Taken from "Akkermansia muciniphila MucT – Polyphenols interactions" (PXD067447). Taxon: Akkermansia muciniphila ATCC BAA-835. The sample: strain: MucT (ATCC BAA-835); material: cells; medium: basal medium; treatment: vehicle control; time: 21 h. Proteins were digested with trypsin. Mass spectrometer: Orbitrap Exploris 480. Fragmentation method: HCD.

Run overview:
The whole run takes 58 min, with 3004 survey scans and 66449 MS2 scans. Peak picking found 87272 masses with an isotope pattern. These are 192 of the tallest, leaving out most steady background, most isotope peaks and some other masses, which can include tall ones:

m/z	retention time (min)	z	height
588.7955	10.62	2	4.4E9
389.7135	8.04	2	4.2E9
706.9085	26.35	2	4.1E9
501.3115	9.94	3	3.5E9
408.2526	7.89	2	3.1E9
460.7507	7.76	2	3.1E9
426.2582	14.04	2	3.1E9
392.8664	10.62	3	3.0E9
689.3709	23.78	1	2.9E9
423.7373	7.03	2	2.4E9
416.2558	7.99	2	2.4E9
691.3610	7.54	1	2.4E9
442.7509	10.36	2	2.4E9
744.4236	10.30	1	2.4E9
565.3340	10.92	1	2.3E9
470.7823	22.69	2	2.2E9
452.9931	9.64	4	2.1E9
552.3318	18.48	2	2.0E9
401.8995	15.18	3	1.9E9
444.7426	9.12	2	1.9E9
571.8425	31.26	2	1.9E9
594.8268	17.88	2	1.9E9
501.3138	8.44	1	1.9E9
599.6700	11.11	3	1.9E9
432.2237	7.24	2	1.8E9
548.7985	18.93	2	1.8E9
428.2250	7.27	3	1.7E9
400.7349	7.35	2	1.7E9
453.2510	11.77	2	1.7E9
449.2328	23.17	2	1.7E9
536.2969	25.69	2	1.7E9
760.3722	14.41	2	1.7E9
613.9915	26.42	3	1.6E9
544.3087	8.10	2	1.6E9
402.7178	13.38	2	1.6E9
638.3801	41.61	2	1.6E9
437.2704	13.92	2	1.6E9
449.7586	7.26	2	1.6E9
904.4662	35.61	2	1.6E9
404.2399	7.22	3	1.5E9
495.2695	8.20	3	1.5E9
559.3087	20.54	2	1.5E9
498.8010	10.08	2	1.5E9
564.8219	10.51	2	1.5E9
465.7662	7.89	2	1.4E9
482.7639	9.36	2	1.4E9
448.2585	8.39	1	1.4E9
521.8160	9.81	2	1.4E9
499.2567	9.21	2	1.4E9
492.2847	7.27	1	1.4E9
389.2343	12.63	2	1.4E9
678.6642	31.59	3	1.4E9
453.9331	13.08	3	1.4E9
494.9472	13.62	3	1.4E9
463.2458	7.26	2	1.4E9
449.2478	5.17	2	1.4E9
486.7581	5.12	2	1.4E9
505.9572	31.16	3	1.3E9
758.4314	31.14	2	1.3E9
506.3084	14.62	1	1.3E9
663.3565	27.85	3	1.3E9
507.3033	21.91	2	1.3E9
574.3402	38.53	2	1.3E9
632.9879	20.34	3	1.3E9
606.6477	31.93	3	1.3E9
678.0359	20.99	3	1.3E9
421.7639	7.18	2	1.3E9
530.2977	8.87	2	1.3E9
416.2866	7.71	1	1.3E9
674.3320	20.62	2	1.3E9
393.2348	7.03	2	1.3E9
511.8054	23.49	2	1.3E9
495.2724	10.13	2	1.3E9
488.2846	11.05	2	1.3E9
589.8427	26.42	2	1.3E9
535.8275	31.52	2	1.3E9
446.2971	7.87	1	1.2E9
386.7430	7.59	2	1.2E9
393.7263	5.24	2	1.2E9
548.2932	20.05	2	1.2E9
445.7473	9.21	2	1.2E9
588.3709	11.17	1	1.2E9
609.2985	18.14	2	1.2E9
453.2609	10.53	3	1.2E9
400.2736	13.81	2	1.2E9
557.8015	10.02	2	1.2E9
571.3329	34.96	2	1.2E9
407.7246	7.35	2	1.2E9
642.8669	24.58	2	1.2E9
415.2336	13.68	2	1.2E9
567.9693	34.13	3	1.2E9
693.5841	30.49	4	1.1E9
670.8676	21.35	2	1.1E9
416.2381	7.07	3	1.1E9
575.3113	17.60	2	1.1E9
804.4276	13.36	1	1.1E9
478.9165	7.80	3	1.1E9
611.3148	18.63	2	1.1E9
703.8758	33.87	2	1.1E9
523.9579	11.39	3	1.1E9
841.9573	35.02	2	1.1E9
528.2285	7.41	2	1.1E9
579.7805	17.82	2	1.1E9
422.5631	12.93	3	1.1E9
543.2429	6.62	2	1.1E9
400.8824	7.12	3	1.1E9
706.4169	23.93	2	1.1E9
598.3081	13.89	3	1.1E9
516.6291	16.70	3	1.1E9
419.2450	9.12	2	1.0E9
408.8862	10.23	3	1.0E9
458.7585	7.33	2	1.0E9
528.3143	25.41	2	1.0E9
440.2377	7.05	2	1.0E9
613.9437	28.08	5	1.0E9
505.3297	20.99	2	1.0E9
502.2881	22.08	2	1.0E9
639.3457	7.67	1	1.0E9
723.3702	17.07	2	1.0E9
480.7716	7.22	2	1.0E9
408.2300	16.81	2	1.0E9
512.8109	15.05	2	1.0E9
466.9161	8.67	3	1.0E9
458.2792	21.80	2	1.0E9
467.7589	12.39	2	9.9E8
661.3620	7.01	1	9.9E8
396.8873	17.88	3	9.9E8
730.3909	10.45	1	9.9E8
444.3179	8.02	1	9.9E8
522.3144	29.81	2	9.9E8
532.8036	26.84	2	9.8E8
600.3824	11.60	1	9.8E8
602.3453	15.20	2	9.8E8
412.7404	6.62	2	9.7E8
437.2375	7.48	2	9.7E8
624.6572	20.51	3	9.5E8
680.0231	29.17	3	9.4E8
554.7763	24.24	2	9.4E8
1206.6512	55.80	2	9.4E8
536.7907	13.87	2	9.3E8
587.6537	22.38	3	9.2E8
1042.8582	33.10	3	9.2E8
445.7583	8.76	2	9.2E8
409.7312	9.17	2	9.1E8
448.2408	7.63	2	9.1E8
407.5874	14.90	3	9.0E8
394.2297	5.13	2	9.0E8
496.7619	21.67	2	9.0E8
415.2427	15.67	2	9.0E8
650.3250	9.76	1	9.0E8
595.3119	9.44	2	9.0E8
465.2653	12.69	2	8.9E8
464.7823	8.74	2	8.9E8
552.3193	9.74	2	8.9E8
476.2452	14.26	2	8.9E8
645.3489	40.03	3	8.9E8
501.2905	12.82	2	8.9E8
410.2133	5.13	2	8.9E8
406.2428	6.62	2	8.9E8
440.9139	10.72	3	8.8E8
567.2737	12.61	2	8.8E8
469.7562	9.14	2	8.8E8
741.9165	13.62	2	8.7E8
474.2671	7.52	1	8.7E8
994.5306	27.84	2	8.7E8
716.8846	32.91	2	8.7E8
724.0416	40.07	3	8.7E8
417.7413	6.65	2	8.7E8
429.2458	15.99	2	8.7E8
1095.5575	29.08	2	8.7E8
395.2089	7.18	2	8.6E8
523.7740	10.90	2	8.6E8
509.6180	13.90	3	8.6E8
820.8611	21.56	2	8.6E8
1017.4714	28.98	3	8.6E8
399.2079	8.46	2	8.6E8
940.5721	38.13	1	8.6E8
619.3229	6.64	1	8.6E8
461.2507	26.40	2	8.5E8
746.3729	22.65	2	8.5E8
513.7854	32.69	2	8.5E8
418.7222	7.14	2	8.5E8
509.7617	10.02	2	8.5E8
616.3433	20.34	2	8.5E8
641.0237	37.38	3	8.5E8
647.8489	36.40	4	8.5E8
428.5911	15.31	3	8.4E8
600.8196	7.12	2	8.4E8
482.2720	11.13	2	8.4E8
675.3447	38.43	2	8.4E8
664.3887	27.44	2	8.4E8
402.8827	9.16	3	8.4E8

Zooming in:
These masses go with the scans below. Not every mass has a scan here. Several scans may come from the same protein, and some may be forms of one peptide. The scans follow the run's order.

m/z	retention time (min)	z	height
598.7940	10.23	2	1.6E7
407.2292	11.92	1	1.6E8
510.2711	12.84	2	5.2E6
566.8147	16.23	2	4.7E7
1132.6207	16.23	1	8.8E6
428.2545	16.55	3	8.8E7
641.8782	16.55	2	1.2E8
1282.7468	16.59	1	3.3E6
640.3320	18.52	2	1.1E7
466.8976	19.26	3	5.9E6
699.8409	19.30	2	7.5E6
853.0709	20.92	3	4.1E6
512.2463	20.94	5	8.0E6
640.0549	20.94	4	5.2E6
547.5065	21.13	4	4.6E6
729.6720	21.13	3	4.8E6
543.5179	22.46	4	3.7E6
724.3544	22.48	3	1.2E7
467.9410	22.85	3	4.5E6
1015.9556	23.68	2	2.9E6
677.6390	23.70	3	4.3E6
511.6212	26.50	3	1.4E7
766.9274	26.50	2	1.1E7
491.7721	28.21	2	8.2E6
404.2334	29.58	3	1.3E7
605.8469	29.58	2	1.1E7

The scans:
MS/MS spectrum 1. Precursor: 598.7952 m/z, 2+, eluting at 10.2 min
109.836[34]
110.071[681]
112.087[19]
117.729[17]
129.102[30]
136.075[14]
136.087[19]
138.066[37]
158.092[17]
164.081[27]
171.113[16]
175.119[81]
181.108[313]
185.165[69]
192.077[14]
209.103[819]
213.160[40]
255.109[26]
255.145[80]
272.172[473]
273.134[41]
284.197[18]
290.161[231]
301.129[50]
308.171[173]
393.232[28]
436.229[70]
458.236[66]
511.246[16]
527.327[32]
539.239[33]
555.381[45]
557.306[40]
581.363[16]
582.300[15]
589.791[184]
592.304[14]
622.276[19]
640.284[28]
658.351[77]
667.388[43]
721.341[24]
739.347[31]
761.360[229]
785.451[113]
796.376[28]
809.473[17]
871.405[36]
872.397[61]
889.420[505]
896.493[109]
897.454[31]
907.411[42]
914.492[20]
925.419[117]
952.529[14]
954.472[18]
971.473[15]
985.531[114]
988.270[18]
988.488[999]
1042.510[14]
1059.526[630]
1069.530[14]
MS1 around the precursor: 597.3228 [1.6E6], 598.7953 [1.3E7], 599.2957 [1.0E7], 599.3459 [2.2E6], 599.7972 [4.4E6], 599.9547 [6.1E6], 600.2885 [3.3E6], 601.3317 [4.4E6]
Assignments: 175.119 [y1], 272.172 [y2], 458.236 [y4], 557.306 [y5], 658.351 [y6], 761.360 [y7], 889.420 [y8], 988.488 [y9], 1059.526 [y10], 209.103 [b2], 308.171 [b3], 436.229 [b4], 539.239 [b5], 640.284 [b6], 796.376 [b8], 925.419 [b9], 158.092 [y1-17], 255.145 [y2-17], 871.405 [y8-18], 872.397 [y8-17], 290.161 [b3-18], 622.276 [b6-18], 721.341 [b7-18], 907.411 [b9-18], 181.108 [a2], 511.246 [a5], 589.791 [prec-18(2+)], 171.113 [internal-AV], 110.071 [immonium H], 112.087 [immonium R-17]
Interpretation: HAVQCTVGEPR
How sure: very strong
Alternative assignments: none in contention
Protein: TonB-dependent receptor (Amuc_0336, B2UMW9)

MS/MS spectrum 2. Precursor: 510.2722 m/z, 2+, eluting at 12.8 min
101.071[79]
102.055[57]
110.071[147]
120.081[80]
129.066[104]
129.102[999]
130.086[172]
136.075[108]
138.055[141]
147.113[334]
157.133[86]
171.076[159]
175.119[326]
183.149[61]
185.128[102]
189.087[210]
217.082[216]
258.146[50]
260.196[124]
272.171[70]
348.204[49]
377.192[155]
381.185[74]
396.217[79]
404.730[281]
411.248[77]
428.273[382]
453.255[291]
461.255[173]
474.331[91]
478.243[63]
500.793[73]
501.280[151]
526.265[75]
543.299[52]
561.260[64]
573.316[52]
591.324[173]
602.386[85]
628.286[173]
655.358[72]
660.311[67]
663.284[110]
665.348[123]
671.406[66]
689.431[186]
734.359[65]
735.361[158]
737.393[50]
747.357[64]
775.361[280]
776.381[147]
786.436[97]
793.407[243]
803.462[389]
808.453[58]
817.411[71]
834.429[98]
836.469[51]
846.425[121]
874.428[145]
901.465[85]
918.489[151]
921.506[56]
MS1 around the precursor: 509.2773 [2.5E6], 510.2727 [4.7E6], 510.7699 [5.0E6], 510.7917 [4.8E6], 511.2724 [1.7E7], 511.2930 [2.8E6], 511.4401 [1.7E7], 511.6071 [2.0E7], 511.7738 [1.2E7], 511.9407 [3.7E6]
Assignments: 147.113 [y1], 260.196 [y2], 474.331 [y4], 602.386 [y5], 803.462 [y7], 918.489 [y8], 217.082 [b2], 129.102 [y1-18], 130.086 [y1-17], 671.406 [y6-18], 786.436 [y7-17], 901.465 [y8-17], 189.087 [a2], 101.071 [immonium Q]
Interpretation: TDNSQTILK
How sure: very strong
Alternative assignments: none in contention
Protein: Vitamin B12-dependent ribonucleotide reductase (Amuc_1970, B2UNR7)

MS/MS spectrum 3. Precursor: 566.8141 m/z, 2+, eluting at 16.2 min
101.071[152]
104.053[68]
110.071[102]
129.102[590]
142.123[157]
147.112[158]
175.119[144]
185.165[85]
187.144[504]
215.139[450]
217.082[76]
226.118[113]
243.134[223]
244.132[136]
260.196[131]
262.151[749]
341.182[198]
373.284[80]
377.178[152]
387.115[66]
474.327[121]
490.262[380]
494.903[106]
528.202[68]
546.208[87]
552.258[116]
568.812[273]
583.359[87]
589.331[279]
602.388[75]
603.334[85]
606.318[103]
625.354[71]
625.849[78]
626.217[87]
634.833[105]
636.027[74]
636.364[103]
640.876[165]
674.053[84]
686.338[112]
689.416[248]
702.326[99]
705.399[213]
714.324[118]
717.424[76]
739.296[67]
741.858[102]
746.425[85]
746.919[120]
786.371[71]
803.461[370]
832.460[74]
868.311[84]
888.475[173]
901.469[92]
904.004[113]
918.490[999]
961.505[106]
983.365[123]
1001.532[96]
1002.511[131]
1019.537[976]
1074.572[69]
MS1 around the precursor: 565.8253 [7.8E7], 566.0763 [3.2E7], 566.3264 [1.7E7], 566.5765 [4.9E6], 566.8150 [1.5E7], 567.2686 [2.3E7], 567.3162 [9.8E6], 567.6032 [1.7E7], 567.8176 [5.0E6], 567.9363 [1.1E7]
Against scan 2, the neutral mass is about 113.08 Da heavier. Shared peaks include that scan's y1, y2, y4, y5, y7 and y8.
Assignments: 147.112 [y1], 260.196 [y2], 373.284 [y3], 474.327 [y4], 602.388 [y5], 689.416 [y6], 803.461 [y7], 918.490 [y8], 1019.537 [y9], 215.139 [b2], 129.102 [y1-18], 901.469 [y8-17], 1001.532 [y9-18], 1002.511 [y9-17], 187.144 [a2], 101.071 [immonium Q]
Interpretation: ITDNSQTILK
How sure: very strong
Alternative assignments: none in contention
Protein: Vitamin B12-dependent ribonucleotide reductase (Amuc_1970, B2UNR7)

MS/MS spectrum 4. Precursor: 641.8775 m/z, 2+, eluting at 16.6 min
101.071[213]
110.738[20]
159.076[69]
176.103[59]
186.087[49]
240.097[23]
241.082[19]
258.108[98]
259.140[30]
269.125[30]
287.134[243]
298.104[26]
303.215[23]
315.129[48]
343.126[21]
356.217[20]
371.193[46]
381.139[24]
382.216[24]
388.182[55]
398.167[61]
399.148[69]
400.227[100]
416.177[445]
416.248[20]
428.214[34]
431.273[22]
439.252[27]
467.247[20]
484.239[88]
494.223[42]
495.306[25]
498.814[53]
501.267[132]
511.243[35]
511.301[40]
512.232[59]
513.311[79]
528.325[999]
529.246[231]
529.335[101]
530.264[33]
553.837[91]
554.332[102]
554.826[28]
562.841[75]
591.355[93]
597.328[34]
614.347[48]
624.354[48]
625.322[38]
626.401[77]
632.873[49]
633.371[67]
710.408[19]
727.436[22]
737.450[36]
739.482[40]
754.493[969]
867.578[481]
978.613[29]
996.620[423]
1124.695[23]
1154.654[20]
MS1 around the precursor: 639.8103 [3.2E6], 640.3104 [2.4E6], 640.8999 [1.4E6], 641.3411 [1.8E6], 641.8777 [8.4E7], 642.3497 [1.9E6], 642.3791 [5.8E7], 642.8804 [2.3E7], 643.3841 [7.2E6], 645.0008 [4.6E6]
Assignments: 303.215 [y2], 431.273 [y3], 528.325 [y4], 754.493 [y6], 867.578 [y7], 996.620 [y8], 498.814 [y8(2+)], 562.841 [y9(2+)], 591.355 [y10(2+)], 159.076 [b2], 287.134 [b3], 416.177 [b4], 511.301 [y4-17], 978.613 [y8-18], 553.837 [y9-18(2+)], 554.332 [y9-17(2+)], 269.125 [b3-18], 398.167 [b4-18], 399.148 [b4-17], 512.232 [b5-17], 625.322 [b6-17], 259.140 [a3], 388.182 [a4], 632.873 [prec-18(2+)], 633.371 [prec-17(2+)], 186.087 [internal-GQ], 240.097 [internal-QE-18], 258.108 [internal-QE], 315.129 [internal-GQE], 356.217 [internal-EII], 371.193 [internal-QEI], 428.214 [internal-GQEI], 495.306 [internal-LPQR], 101.071 [immonium Q]
Interpretation: TGQEIILPQRK
How sure: very strong
Alternative assignments: none in contention
Protein: Vitamin B12-dependent ribonucleotide reductase (Amuc_1970, B2UNR7)

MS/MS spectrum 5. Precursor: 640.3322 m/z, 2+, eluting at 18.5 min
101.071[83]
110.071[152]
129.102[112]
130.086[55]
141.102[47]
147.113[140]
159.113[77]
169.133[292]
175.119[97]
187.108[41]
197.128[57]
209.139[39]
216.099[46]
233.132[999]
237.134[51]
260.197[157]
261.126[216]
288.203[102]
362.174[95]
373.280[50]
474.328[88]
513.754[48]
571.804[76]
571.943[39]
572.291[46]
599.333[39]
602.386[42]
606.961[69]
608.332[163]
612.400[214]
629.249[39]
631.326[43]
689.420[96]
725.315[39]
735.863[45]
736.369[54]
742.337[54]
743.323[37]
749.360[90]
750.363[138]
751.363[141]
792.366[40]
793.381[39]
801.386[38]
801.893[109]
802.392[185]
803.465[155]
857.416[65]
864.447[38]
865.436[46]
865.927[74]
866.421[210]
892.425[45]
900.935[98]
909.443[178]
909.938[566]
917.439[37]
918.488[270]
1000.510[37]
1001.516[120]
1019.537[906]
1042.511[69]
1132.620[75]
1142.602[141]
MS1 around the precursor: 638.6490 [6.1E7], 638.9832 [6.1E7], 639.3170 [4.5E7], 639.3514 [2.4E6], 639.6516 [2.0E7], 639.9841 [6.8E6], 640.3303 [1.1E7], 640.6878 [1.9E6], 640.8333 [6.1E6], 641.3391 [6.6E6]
Compared with scan 3, this peptide measures about 147.04 Da heavier. Recurring here: that scan's y2, y3, y4, y5, y6, y7, y8 and y9. Shifted by that mass: scan 3's b2 to 362.174 (b3 here).
Assignments: 147.113 [y1], 260.197 [y2], 373.280 [y3], 474.328 [y4], 602.386 [y5], 689.420 [y6], 803.465 [y7], 918.488 [y8], 1019.537 [y9], 1132.620 [y10], 261.126 [b2], 362.174 [b3], 129.102 [y1-18], 130.086 [y1-17], 1001.516 [y9-18], 197.128 [b2-64], 742.337 [b7-64], 233.132 [a2], 608.332 [prec-64(2+)], 631.326 [prec-18(2+)], 216.099 [internal-SQ], 101.071 [immonium Q]
Interpretation: M(ox)ITDNSQTILK
How sure: very strong
Alternative assignments: none in contention
Protein: Vitamin B12-dependent ribonucleotide reductase (Amuc_1970, B2UNR7)

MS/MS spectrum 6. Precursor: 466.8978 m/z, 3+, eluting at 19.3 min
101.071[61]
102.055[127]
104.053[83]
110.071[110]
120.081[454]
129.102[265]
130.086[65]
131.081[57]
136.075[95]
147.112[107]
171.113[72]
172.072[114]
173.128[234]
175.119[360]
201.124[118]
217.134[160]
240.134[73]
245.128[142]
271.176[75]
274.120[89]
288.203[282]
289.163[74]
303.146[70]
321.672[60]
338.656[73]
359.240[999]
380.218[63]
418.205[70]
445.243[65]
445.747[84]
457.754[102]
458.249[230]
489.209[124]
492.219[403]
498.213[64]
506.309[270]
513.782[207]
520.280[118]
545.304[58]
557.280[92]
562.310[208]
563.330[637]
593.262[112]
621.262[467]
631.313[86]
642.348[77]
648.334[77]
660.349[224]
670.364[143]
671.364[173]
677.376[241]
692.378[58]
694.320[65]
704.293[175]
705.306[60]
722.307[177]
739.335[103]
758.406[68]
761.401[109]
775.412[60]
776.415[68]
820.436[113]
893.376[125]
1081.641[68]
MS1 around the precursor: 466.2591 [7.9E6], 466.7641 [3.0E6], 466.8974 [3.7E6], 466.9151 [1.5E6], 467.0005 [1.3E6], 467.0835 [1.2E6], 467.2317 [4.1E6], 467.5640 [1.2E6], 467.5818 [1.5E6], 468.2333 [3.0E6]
Assignments: 175.119 [y1], 288.203 [y2], 359.240 [y3], 506.309 [y4], 563.330 [y5], 677.376 [y6], 492.219 [b4], 621.262 [b5], 722.307 [b6], 893.376 [b8], 271.176 [y2-17], 660.349 [y6-17], 761.401 [y7-17], 303.146 [b2-17], 704.293 [b6-18], 172.072 [internal-NG], 102.055 [immonium E], 120.081 [immonium F], 136.075 [immonium Y]
Interpretation: YRGDETNGFALR
How sure: very strong
Alternative assignments: none in contention
Protein: TonB-dependent receptor (Amuc_0336, B2UMW9)

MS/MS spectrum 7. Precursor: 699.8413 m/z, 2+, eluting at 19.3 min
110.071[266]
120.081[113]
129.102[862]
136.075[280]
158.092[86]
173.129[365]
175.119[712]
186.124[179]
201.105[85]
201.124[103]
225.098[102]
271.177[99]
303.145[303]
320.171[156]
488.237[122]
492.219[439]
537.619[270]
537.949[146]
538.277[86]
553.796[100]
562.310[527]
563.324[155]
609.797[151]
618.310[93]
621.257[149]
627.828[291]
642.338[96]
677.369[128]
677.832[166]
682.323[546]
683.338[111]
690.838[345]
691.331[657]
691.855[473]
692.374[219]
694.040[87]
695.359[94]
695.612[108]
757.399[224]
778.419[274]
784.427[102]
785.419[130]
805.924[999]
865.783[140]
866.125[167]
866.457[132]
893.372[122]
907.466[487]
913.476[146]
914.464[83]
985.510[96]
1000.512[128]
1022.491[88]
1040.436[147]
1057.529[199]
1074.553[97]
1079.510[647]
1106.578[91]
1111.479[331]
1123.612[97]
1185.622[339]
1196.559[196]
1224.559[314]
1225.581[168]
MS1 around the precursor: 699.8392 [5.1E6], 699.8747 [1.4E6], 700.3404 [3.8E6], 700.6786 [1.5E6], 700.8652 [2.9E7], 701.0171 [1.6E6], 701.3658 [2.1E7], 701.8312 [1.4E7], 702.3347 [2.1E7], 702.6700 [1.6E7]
Same neutral mass as scan 6, at another charge and at about the same time. The peaks in common include that scan's b4, b5, b8, y1, y5 and y6.
Assignments: 175.119 [y1], 563.324 [y5], 677.369 [y6], 778.419 [y7], 907.466 [y8], 1022.491 [y9], 1079.510 [y10], 618.310 [y11(2+)], 320.171 [b2], 492.219 [b4], 621.257 [b5], 893.372 [b8], 1040.436 [b9], 1111.479 [b10], 1224.559 [b11], 158.092 [y1-17], 271.177 [y2-17], 609.797 [y11-17(2+)], 303.145 [b2-17], 1196.559 [a11], 690.838 [prec-18(2+)], 691.331 [prec-17(2+)], 120.081 [immonium F], 136.075 [immonium Y]
Interpretation: YRGDETNGFALR
How sure: very strong
Alternative assignments: none in contention
Protein: TonB-dependent receptor (Amuc_0336, B2UMW9)

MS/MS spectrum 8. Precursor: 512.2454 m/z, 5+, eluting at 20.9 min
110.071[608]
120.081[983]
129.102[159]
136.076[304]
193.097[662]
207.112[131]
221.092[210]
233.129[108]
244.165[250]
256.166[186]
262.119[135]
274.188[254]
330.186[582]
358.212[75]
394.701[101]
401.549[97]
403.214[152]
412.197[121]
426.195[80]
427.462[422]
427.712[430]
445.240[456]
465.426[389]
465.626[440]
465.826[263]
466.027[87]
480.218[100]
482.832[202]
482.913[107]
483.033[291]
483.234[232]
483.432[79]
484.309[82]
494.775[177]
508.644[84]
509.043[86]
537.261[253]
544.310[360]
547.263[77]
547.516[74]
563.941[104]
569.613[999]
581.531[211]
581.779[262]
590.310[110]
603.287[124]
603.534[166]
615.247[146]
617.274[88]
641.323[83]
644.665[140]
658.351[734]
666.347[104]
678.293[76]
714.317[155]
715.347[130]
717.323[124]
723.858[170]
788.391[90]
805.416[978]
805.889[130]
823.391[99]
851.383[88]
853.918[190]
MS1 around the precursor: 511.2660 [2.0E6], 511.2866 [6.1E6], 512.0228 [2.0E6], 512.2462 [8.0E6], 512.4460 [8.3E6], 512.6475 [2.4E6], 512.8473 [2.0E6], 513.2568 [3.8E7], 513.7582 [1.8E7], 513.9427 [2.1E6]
Assignments: 274.188 [y2], 494.775 [y7(2+)], 330.186 [y7(3+)], 401.549 [y9(3+)], 666.347 [y10(2+)], 723.858 [y11(2+)], 482.913 [y11(3+)], 537.261 [y12(3+)], 853.918 [y13(2+)], 569.613 [y13(3+)], 465.426 [y18(5+)], 482.832 [y19(5+)], 615.247 [b5], 714.317 [b6], 851.383 [b7], 426.195 [b7(2+)], 678.293 [b11(2+)], 715.347 [y11-17(2+)], 207.112 [a2], 508.644 [prec-18(5+)], 480.218 [internal-HNEV], 110.071 [immonium H], 120.081 [immonium F], 136.076 [immonium Y], 465.626 [y18(5+) M+1], 465.826 [y18(5+) M+2], 466.027 [y18(5+) M+3], 483.033 [y19(5+) M+1], 483.234 [y19(5+) M+2], 483.432 [y19(5+) M+3]
Interpretation: FSHNEVHPYDEVDWTRRDVR
How sure: strong
Alternative assignments: none in contention
Protein: Vitamin B12-dependent ribonucleotide reductase (Amuc_1970, B2UNR7)

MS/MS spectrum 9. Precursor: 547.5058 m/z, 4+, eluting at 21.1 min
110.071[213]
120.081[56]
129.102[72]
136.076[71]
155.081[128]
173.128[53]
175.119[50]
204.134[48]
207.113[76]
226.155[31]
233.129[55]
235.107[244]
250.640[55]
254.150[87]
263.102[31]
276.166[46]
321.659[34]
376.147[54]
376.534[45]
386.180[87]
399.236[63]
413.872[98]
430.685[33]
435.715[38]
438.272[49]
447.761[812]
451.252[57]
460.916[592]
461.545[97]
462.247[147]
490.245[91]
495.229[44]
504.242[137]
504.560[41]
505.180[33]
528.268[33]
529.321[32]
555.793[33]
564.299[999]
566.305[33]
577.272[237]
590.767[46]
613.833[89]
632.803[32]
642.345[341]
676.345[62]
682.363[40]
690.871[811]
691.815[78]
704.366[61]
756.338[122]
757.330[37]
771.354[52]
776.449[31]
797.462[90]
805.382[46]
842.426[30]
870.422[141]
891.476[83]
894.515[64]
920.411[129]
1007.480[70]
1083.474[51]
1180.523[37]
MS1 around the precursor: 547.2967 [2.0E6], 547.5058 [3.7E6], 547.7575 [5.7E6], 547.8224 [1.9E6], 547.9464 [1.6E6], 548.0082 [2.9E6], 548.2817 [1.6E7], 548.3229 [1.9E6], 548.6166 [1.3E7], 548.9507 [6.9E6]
Assignments: 175.119 [y1], 276.166 [y2], 462.247 [y3], 577.272 [y4], 676.345 [y5], 805.382 [y6], 920.411 [y7], 1083.474 [y8], 1180.523 [y9], 590.767 [y9(2+)], 528.268 [b4], 321.659 [b5(2+)], 771.354 [b6], 386.180 [b6(2+)], 870.422 [b7], 435.715 [b7(2+)], 1007.480 [b8], 504.242 [b8(2+)], 691.815 [b11(2+)], 461.545 [b11(3+)], 756.338 [b12(2+)], 504.560 [b12(3+)], 842.426 [a7], 376.147 [internal-PYD], 110.071 [immonium H], 120.081 [immonium F], 136.076 [immonium Y]
Interpretation: RFSHNEVHPYDEVDWTR
How sure: very strong
Alternative assignments: none in contention
Protein: Vitamin B12-dependent ribonucleotide reductase (Amuc_1970, B2UNR7)

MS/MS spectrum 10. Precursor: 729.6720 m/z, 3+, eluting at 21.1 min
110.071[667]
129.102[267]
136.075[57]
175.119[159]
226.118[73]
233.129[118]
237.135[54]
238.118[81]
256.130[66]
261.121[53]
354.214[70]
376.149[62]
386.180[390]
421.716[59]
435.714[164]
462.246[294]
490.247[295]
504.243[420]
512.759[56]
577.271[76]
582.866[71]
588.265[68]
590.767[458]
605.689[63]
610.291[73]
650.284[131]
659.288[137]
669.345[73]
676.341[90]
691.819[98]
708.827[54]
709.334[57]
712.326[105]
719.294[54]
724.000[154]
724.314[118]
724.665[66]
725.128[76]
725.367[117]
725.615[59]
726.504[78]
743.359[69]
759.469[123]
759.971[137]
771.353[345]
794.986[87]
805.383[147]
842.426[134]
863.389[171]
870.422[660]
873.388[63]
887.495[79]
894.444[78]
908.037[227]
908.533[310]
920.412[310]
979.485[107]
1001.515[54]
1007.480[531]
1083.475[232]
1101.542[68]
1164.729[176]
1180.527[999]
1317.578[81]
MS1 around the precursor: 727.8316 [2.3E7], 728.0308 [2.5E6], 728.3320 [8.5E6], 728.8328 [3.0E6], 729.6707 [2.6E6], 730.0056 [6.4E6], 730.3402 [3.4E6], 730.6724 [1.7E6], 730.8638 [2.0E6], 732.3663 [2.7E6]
The same neutral mass as scan 9, at another charge and at about the same time. Recurring here: scan 9's y3, y4, y5, y6, y7, y8, y9 and y9(2+).
Assignments: 175.119 [y1], 462.246 [y3], 577.271 [y4], 676.341 [y5], 805.383 [y6], 920.412 [y7], 1083.475 [y8], 1180.527 [y9], 590.767 [y9(2+)], 1317.578 [y10], 708.827 [y11(2+)], 771.353 [b6], 386.180 [b6(2+)], 870.422 [b7], 435.714 [b7(2+)], 1007.480 [b8], 504.243 [b8(2+)], 691.819 [b11(2+)], 863.389 [b14(2+)], 650.284 [y10-18(2+)], 743.359 [a6], 842.426 [a7], 979.485 [a8], 724.000 [prec-17(3+)], 233.129 [internal-PY-28], 237.135 [internal-VH], 261.121 [internal-PY], 376.149 [internal-PYD], 110.071 [immonium H], 136.075 [immonium Y], 709.334 [y11(2+) M+1]
Interpretation: RFSHNEVHPYDEVDWTR
How sure: very strong
Alternative assignments: none in contention
Protein: Vitamin B12-dependent ribonucleotide reductase (Amuc_1970, B2UNR7)

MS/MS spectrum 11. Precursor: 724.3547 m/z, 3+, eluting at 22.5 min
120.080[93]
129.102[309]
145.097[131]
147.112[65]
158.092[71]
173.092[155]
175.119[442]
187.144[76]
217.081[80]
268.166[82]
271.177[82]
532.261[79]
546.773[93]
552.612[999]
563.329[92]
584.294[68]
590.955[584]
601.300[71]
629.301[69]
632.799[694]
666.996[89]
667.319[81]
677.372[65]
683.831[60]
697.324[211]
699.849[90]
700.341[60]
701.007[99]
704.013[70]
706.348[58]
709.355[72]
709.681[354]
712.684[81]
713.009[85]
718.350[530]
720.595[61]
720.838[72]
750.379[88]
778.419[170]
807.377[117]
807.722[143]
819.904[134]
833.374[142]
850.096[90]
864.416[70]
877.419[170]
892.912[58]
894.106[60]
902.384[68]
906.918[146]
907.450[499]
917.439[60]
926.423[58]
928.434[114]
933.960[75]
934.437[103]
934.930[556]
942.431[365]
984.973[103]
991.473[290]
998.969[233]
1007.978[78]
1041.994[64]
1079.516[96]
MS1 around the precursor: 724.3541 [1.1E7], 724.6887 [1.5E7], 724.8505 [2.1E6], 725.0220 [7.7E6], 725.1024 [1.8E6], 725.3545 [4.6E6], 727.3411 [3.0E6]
Relative to scan 6, the neutral mass is about 772.37 Da heavier. Recurring here: that scan's y1, y5 and y6.
Assignments: 175.119 [y1], 563.329 [y5], 677.372 [y6], 778.419 [y7], 1079.516 [y10], 699.849 [y12(2+)], 629.301 [y16(3+)], 666.996 [y17(3+)], 173.092 [b2], 546.773 [b9(2+)], 632.799 [b11(2+)], 697.324 [b12(2+)], 833.374 [b15(2+)], 906.918 [b16(2+)], 942.431 [b17(2+)], 998.969 [b18(2+)], 158.092 [y1-17], 271.177 [y2-17], 819.904 [y14-17(2+)], 877.419 [y15-17(2+)], 934.437 [y16-18(2+)], 934.930 [y16-17(2+)], 991.473 [y17-17(2+)], 1041.994 [y18-17(2+)], 268.166 [b3-18], 145.097 [a2], 718.350 [prec-18(3+)], 217.081 [internal-DT], 120.080 [immonium F]
Interpretation: ATIDDTRYRGDETNGFALR
How sure: very strong
Alternative assignments: none in contention
Protein: TonB-dependent receptor (Amuc_0336, B2UMW9)

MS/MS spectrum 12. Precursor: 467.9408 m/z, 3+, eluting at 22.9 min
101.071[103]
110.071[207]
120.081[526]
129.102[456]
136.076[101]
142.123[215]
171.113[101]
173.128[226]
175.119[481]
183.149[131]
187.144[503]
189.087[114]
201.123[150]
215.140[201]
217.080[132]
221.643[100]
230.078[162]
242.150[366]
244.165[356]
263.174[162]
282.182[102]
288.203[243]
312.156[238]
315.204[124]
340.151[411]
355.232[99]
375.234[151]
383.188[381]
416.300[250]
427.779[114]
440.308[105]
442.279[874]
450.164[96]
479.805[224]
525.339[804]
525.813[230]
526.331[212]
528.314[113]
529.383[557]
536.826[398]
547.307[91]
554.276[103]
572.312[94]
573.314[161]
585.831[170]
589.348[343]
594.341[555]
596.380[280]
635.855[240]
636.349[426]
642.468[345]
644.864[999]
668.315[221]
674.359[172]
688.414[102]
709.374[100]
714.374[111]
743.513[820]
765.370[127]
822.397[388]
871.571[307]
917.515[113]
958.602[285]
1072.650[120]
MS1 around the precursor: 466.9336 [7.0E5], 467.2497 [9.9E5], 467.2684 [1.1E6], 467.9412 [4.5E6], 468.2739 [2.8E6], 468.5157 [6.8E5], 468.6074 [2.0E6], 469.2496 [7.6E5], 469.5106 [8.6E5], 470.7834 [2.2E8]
Against scan 3, this peptide measures about 269.19 Da heavier. The peaks in common include scan 3's b2. Shifted by that mass: that scan's y1 to 416.300 (y3 here), y2 to 529.383 (y4 here), y3 to 642.468 (y5 here), y4 to 743.513 (y6 here), y5 to 871.571 (y7 here).
Assignments: 175.119 [y1], 288.203 [y2], 416.300 [y3], 529.383 [y4], 642.468 [y5], 743.513 [y6], 871.571 [y7], 958.602 [y8], 479.805 [y8(2+)], 1072.650 [y9], 536.826 [y9(2+)], 594.341 [y10(2+)], 644.864 [y11(2+)], 215.140 [b2], 427.779 [y7-17(2+)], 528.314 [y9-17(2+)], 585.831 [y10-17(2+)], 635.855 [y11-18(2+)], 636.349 [y11-17(2+)], 312.156 [b3-18], 187.144 [a2], 189.087 [internal-TD-28], 217.080 [internal-TD], 230.078 [internal-DN], 101.071 [immonium Q]
Interpretation: ITDNSQTILKLR
How sure: strong
Alternative assignments: none in contention
Protein: Vitamin B12-dependent ribonucleotide reductase (Amuc_1970, B2UNR7)

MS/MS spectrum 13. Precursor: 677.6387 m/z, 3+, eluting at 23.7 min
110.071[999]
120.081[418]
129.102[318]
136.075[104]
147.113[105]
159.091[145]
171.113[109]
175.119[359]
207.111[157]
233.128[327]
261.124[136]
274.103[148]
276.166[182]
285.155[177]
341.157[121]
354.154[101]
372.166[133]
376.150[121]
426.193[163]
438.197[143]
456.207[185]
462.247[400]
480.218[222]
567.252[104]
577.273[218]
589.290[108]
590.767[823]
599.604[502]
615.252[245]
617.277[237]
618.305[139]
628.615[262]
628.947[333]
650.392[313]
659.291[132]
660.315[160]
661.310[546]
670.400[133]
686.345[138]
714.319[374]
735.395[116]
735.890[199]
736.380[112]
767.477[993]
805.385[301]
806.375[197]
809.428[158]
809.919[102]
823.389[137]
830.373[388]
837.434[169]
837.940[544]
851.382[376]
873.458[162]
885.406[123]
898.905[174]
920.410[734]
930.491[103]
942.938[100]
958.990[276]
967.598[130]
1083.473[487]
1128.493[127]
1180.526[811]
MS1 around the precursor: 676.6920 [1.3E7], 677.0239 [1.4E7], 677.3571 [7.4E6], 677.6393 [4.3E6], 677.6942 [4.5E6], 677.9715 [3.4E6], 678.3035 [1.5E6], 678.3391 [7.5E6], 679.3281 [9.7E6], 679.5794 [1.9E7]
Relative to scan 9, this peptide measures about 156.10 Da lighter. The peaks in common include scan 9's y2, y3, y4, y6, y7, y8, y9 and y9(2+). Moved by the same mass, divided by the ion's charge: that scan's b4 to 372.166 (b3 here), b6 to 615.252 (b5 here), b7 to 714.319 (b6 here), b8 to 851.382 (b7 here), b8(2+) to 426.193 (b7(2+) here).
Assignments: 175.119 [y1], 276.166 [y2], 462.247 [y3], 577.273 [y4], 805.385 [y6], 920.410 [y7], 1083.473 [y8], 1180.526 [y9], 590.767 [y9(2+)], 659.291 [y10(2+)], 830.373 [y13(2+)], 898.905 [y14(2+)], 599.604 [y14(3+)], 628.615 [y15(3+)], 372.166 [b3], 615.252 [b5], 714.319 [b6], 851.382 [b7], 426.193 [b7(2+)], 354.154 [b3-18], 207.111 [a2], 823.389 [a7], 233.128 [internal-PY-28], 261.124 [internal-PY], 376.150 [internal-PYD], 480.218 [internal-HNEV], 110.071 [immonium H], 120.081 [immonium F], 136.075 [immonium Y], 159.091 [immonium W], 628.947 [y15(3+) M+1]
Interpretation: FSHNEVHPYDEVDWTR
How sure: very strong
Alternative assignments: none in contention
Protein: Vitamin B12-dependent ribonucleotide reductase (Amuc_1970, B2UNR7)

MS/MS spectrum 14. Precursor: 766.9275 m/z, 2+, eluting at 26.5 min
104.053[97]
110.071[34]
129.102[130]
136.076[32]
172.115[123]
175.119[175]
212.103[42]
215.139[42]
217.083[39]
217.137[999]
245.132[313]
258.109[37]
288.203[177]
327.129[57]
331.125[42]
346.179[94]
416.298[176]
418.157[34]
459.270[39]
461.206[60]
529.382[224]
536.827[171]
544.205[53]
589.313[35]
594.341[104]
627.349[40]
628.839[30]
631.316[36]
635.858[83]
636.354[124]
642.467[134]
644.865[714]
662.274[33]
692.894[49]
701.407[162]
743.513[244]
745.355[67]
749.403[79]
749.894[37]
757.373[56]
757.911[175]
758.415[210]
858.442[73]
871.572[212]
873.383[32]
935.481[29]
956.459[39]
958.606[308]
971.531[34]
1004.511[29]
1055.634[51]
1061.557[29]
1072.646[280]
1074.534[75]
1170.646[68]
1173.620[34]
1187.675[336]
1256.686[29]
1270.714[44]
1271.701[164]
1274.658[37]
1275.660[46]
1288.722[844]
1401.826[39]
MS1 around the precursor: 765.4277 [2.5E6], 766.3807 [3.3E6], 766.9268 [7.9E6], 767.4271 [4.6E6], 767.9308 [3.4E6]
Relative to scan 12, the neutral mass is about 131.04 Da heavier. The peaks in common include that scan's y5, y6, y7, y8, y9, y9(2+), y10(2+) and y11(2+). Shifted by that mass: that scan's b2 to 346.179 (b3 here).
Assignments: 175.119 [y1], 288.203 [y2], 416.298 [y3], 529.382 [y4], 642.467 [y5], 743.513 [y6], 871.572 [y7], 958.606 [y8], 1072.646 [y9], 536.827 [y9(2+)], 1187.675 [y10], 594.341 [y10(2+)], 1288.722 [y11], 644.865 [y11(2+)], 701.407 [y12(2+)], 245.132 [b2], 346.179 [b3], 461.206 [b4], 1170.646 [y10-17], 1270.714 [y11-18], 1271.701 [y11-17], 635.858 [y11-18(2+)], 636.354 [y11-17(2+)], 692.894 [y12-17(2+)], 873.383 [b8-18], 217.137 [a2], 758.415 [prec-17(2+)], 215.139 [internal-IT], 217.083 [internal-TD], 331.125 [internal-TDN], 418.157 [internal-TDNS], 104.053 [immonium M]
Interpretation: MITDNSQTILKLR
How sure: very strong
Alternative assignments: none in contention
Protein: Vitamin B12-dependent ribonucleotide reductase (Amuc_1970, B2UNR7)

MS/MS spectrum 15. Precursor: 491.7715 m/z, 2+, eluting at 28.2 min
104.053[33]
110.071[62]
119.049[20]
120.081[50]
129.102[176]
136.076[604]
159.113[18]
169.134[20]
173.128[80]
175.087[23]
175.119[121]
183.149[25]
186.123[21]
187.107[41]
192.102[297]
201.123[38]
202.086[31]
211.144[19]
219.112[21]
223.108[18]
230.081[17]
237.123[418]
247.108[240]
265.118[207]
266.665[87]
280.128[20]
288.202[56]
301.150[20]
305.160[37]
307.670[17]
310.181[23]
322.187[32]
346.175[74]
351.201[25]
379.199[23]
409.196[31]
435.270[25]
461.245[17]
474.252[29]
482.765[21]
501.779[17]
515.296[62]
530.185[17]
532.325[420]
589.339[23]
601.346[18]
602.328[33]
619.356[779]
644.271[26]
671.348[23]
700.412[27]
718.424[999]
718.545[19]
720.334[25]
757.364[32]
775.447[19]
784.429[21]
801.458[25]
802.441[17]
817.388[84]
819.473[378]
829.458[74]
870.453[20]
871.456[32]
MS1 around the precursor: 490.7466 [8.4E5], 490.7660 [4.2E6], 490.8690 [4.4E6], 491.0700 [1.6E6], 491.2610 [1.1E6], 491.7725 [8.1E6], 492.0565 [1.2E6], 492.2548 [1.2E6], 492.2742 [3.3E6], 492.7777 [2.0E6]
Assignments: 175.119 [y1], 322.187 [y2], 435.270 [y3], 532.325 [y4], 266.665 [y4(2+)], 619.356 [y5], 310.181 [y5(2+)], 718.424 [y6], 819.473 [y7], 265.118 [b2], 305.160 [y2-17], 515.296 [y4-17], 601.346 [y5-18], 602.328 [y5-17], 700.412 [y6-18], 351.201 [y6-17(2+)], 801.458 [y7-18], 802.441 [y7-17], 247.108 [b2-18], 346.175 [b3-18], 237.123 [a2], 482.765 [prec-18(2+)], 159.113 [internal-VS-28], 173.128 [internal-TV-28], 183.149 [internal-PI-28], 187.107 [internal-VS], 201.123 [internal-TV], 211.144 [internal-PI], 120.081 [immonium F], 136.076 [immonium Y]
Interpretation: YTVSPIFR
How sure: very strong
Alternative assignments: none in contention
Protein: TonB-dependent receptor (Amuc_0336, B2UMW9)

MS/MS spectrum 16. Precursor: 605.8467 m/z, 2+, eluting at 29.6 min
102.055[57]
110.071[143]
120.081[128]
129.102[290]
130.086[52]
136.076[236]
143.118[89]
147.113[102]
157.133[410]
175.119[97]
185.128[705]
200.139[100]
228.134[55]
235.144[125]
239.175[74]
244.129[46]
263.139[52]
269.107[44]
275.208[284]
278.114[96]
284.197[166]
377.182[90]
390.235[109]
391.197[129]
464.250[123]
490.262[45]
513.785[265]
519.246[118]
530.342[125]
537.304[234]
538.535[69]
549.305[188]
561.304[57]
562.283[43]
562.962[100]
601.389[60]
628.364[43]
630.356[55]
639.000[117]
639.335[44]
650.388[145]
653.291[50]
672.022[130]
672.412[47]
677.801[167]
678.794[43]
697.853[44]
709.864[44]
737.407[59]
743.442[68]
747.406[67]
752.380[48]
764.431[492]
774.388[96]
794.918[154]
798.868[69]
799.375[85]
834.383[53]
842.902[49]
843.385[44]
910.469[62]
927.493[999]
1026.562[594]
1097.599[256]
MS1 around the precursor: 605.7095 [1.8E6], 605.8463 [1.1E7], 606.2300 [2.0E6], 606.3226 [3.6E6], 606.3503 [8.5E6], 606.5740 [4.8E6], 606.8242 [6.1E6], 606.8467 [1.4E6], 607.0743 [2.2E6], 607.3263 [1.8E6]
Assignments: 147.113 [y1], 275.208 [y2], 390.235 [y3], 537.304 [y4], 650.388 [y5], 764.431 [y6], 927.493 [y7], 464.250 [y7(2+)], 1026.562 [y8], 513.785 [y8(2+)], 1097.599 [y9], 549.305 [y9(2+)], 185.128 [b2], 284.197 [b3], 561.304 [b5], 129.102 [y1-18], 130.086 [y1-17], 747.406 [y6-17], 910.469 [y7-17], 157.133 [a2], 200.139 [internal-NI-28], 228.134 [internal-NI], 235.144 [internal-VY-28], 244.129 [internal-DK], 263.139 [internal-VY], 278.114 [internal-YN], 377.182 [internal-VYN], 391.197 [internal-YNI], 490.262 [internal-VYNI], 120.081 [immonium F], 136.076 [immonium Y]
Interpretation: LAVYNIFDKK
How sure: very strong
Alternative assignments: none in contention
Protein: TonB-dependent receptor (Amuc_0336, B2UMW9)

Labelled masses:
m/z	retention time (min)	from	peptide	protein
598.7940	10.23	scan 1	HAVQCTVGEPR	TonB-dependent receptor (B2UMW9)
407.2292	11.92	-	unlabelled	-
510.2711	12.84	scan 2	TDNSQTILK	Vitamin B12-dependent ribonucleotide reductase (B2UNR7)
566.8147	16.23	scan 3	ITDNSQTILK	Vitamin B12-dependent ribonucleotide reductase (B2UNR7)
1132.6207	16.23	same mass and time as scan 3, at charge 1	ITDNSQTILK	Vitamin B12-dependent ribonucleotide reductase (B2UNR7)
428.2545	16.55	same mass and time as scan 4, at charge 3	TGQEIILPQRK	Vitamin B12-dependent ribonucleotide reductase (B2UNR7)
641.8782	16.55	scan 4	TGQEIILPQRK	Vitamin B12-dependent ribonucleotide reductase (B2UNR7)
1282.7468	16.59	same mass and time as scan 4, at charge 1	TGQEIILPQRK	Vitamin B12-dependent ribonucleotide reductase (B2UNR7)
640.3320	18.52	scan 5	M(ox)ITDNSQTILK	Vitamin B12-dependent ribonucleotide reductase (B2UNR7)
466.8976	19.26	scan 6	YRGDETNGFALR	TonB-dependent receptor (B2UMW9)
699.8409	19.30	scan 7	YRGDETNGFALR	TonB-dependent receptor (B2UMW9)
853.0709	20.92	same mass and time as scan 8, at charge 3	FSHNEVHPYDEVDWTRRDVR	Vitamin B12-dependent ribonucleotide reductase (B2UNR7)
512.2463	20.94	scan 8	FSHNEVHPYDEVDWTRRDVR	Vitamin B12-dependent ribonucleotide reductase (B2UNR7)
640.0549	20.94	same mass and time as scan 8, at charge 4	FSHNEVHPYDEVDWTRRDVR	Vitamin B12-dependent ribonucleotide reductase (B2UNR7)
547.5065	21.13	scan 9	RFSHNEVHPYDEVDWTR	Vitamin B12-dependent ribonucleotide reductase (B2UNR7)
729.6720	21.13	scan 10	RFSHNEVHPYDEVDWTR	Vitamin B12-dependent ribonucleotide reductase (B2UNR7)
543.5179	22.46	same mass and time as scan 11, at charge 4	ATIDDTRYRGDETNGFALR	TonB-dependent receptor (B2UMW9)
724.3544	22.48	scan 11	ATIDDTRYRGDETNGFALR	TonB-dependent receptor (B2UMW9)
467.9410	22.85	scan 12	ITDNSQTILKLR	Vitamin B12-dependent ribonucleotide reductase (B2UNR7)
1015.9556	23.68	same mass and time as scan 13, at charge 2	FSHNEVHPYDEVDWTR	Vitamin B12-dependent ribonucleotide reductase (B2UNR7)
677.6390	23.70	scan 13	FSHNEVHPYDEVDWTR	Vitamin B12-dependent ribonucleotide reductase (B2UNR7)
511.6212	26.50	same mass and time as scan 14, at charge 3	MITDNSQTILKLR	Vitamin B12-dependent ribonucleotide reductase (B2UNR7)
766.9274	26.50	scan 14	MITDNSQTILKLR	Vitamin B12-dependent ribonucleotide reductase (B2UNR7)
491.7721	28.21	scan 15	YTVSPIFR	TonB-dependent receptor (B2UMW9)
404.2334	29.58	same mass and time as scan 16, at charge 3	LAVYNIFDKK	TonB-dependent receptor (B2UMW9)
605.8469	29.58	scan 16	LAVYNIFDKK	TonB-dependent receptor (B2UMW9)

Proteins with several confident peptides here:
- Scans 1, 6, 7, 11, 15 and 16: 5 peptides of TonB-dependent receptor (Amuc_0336, B2UMW9). These scans cover residues 215-233, 256-263, 704-713 and 720-730 of its 740 residues.
- Scans 2, 3, 4, 5, 8, 9, 10, 12, 13 and 14: 9 peptides of Vitamin B12-dependent ribonucleotide reductase (Amuc_1970, B2UNR7). These scans cover residues 1-24 and 35-55 of its 1180 residues.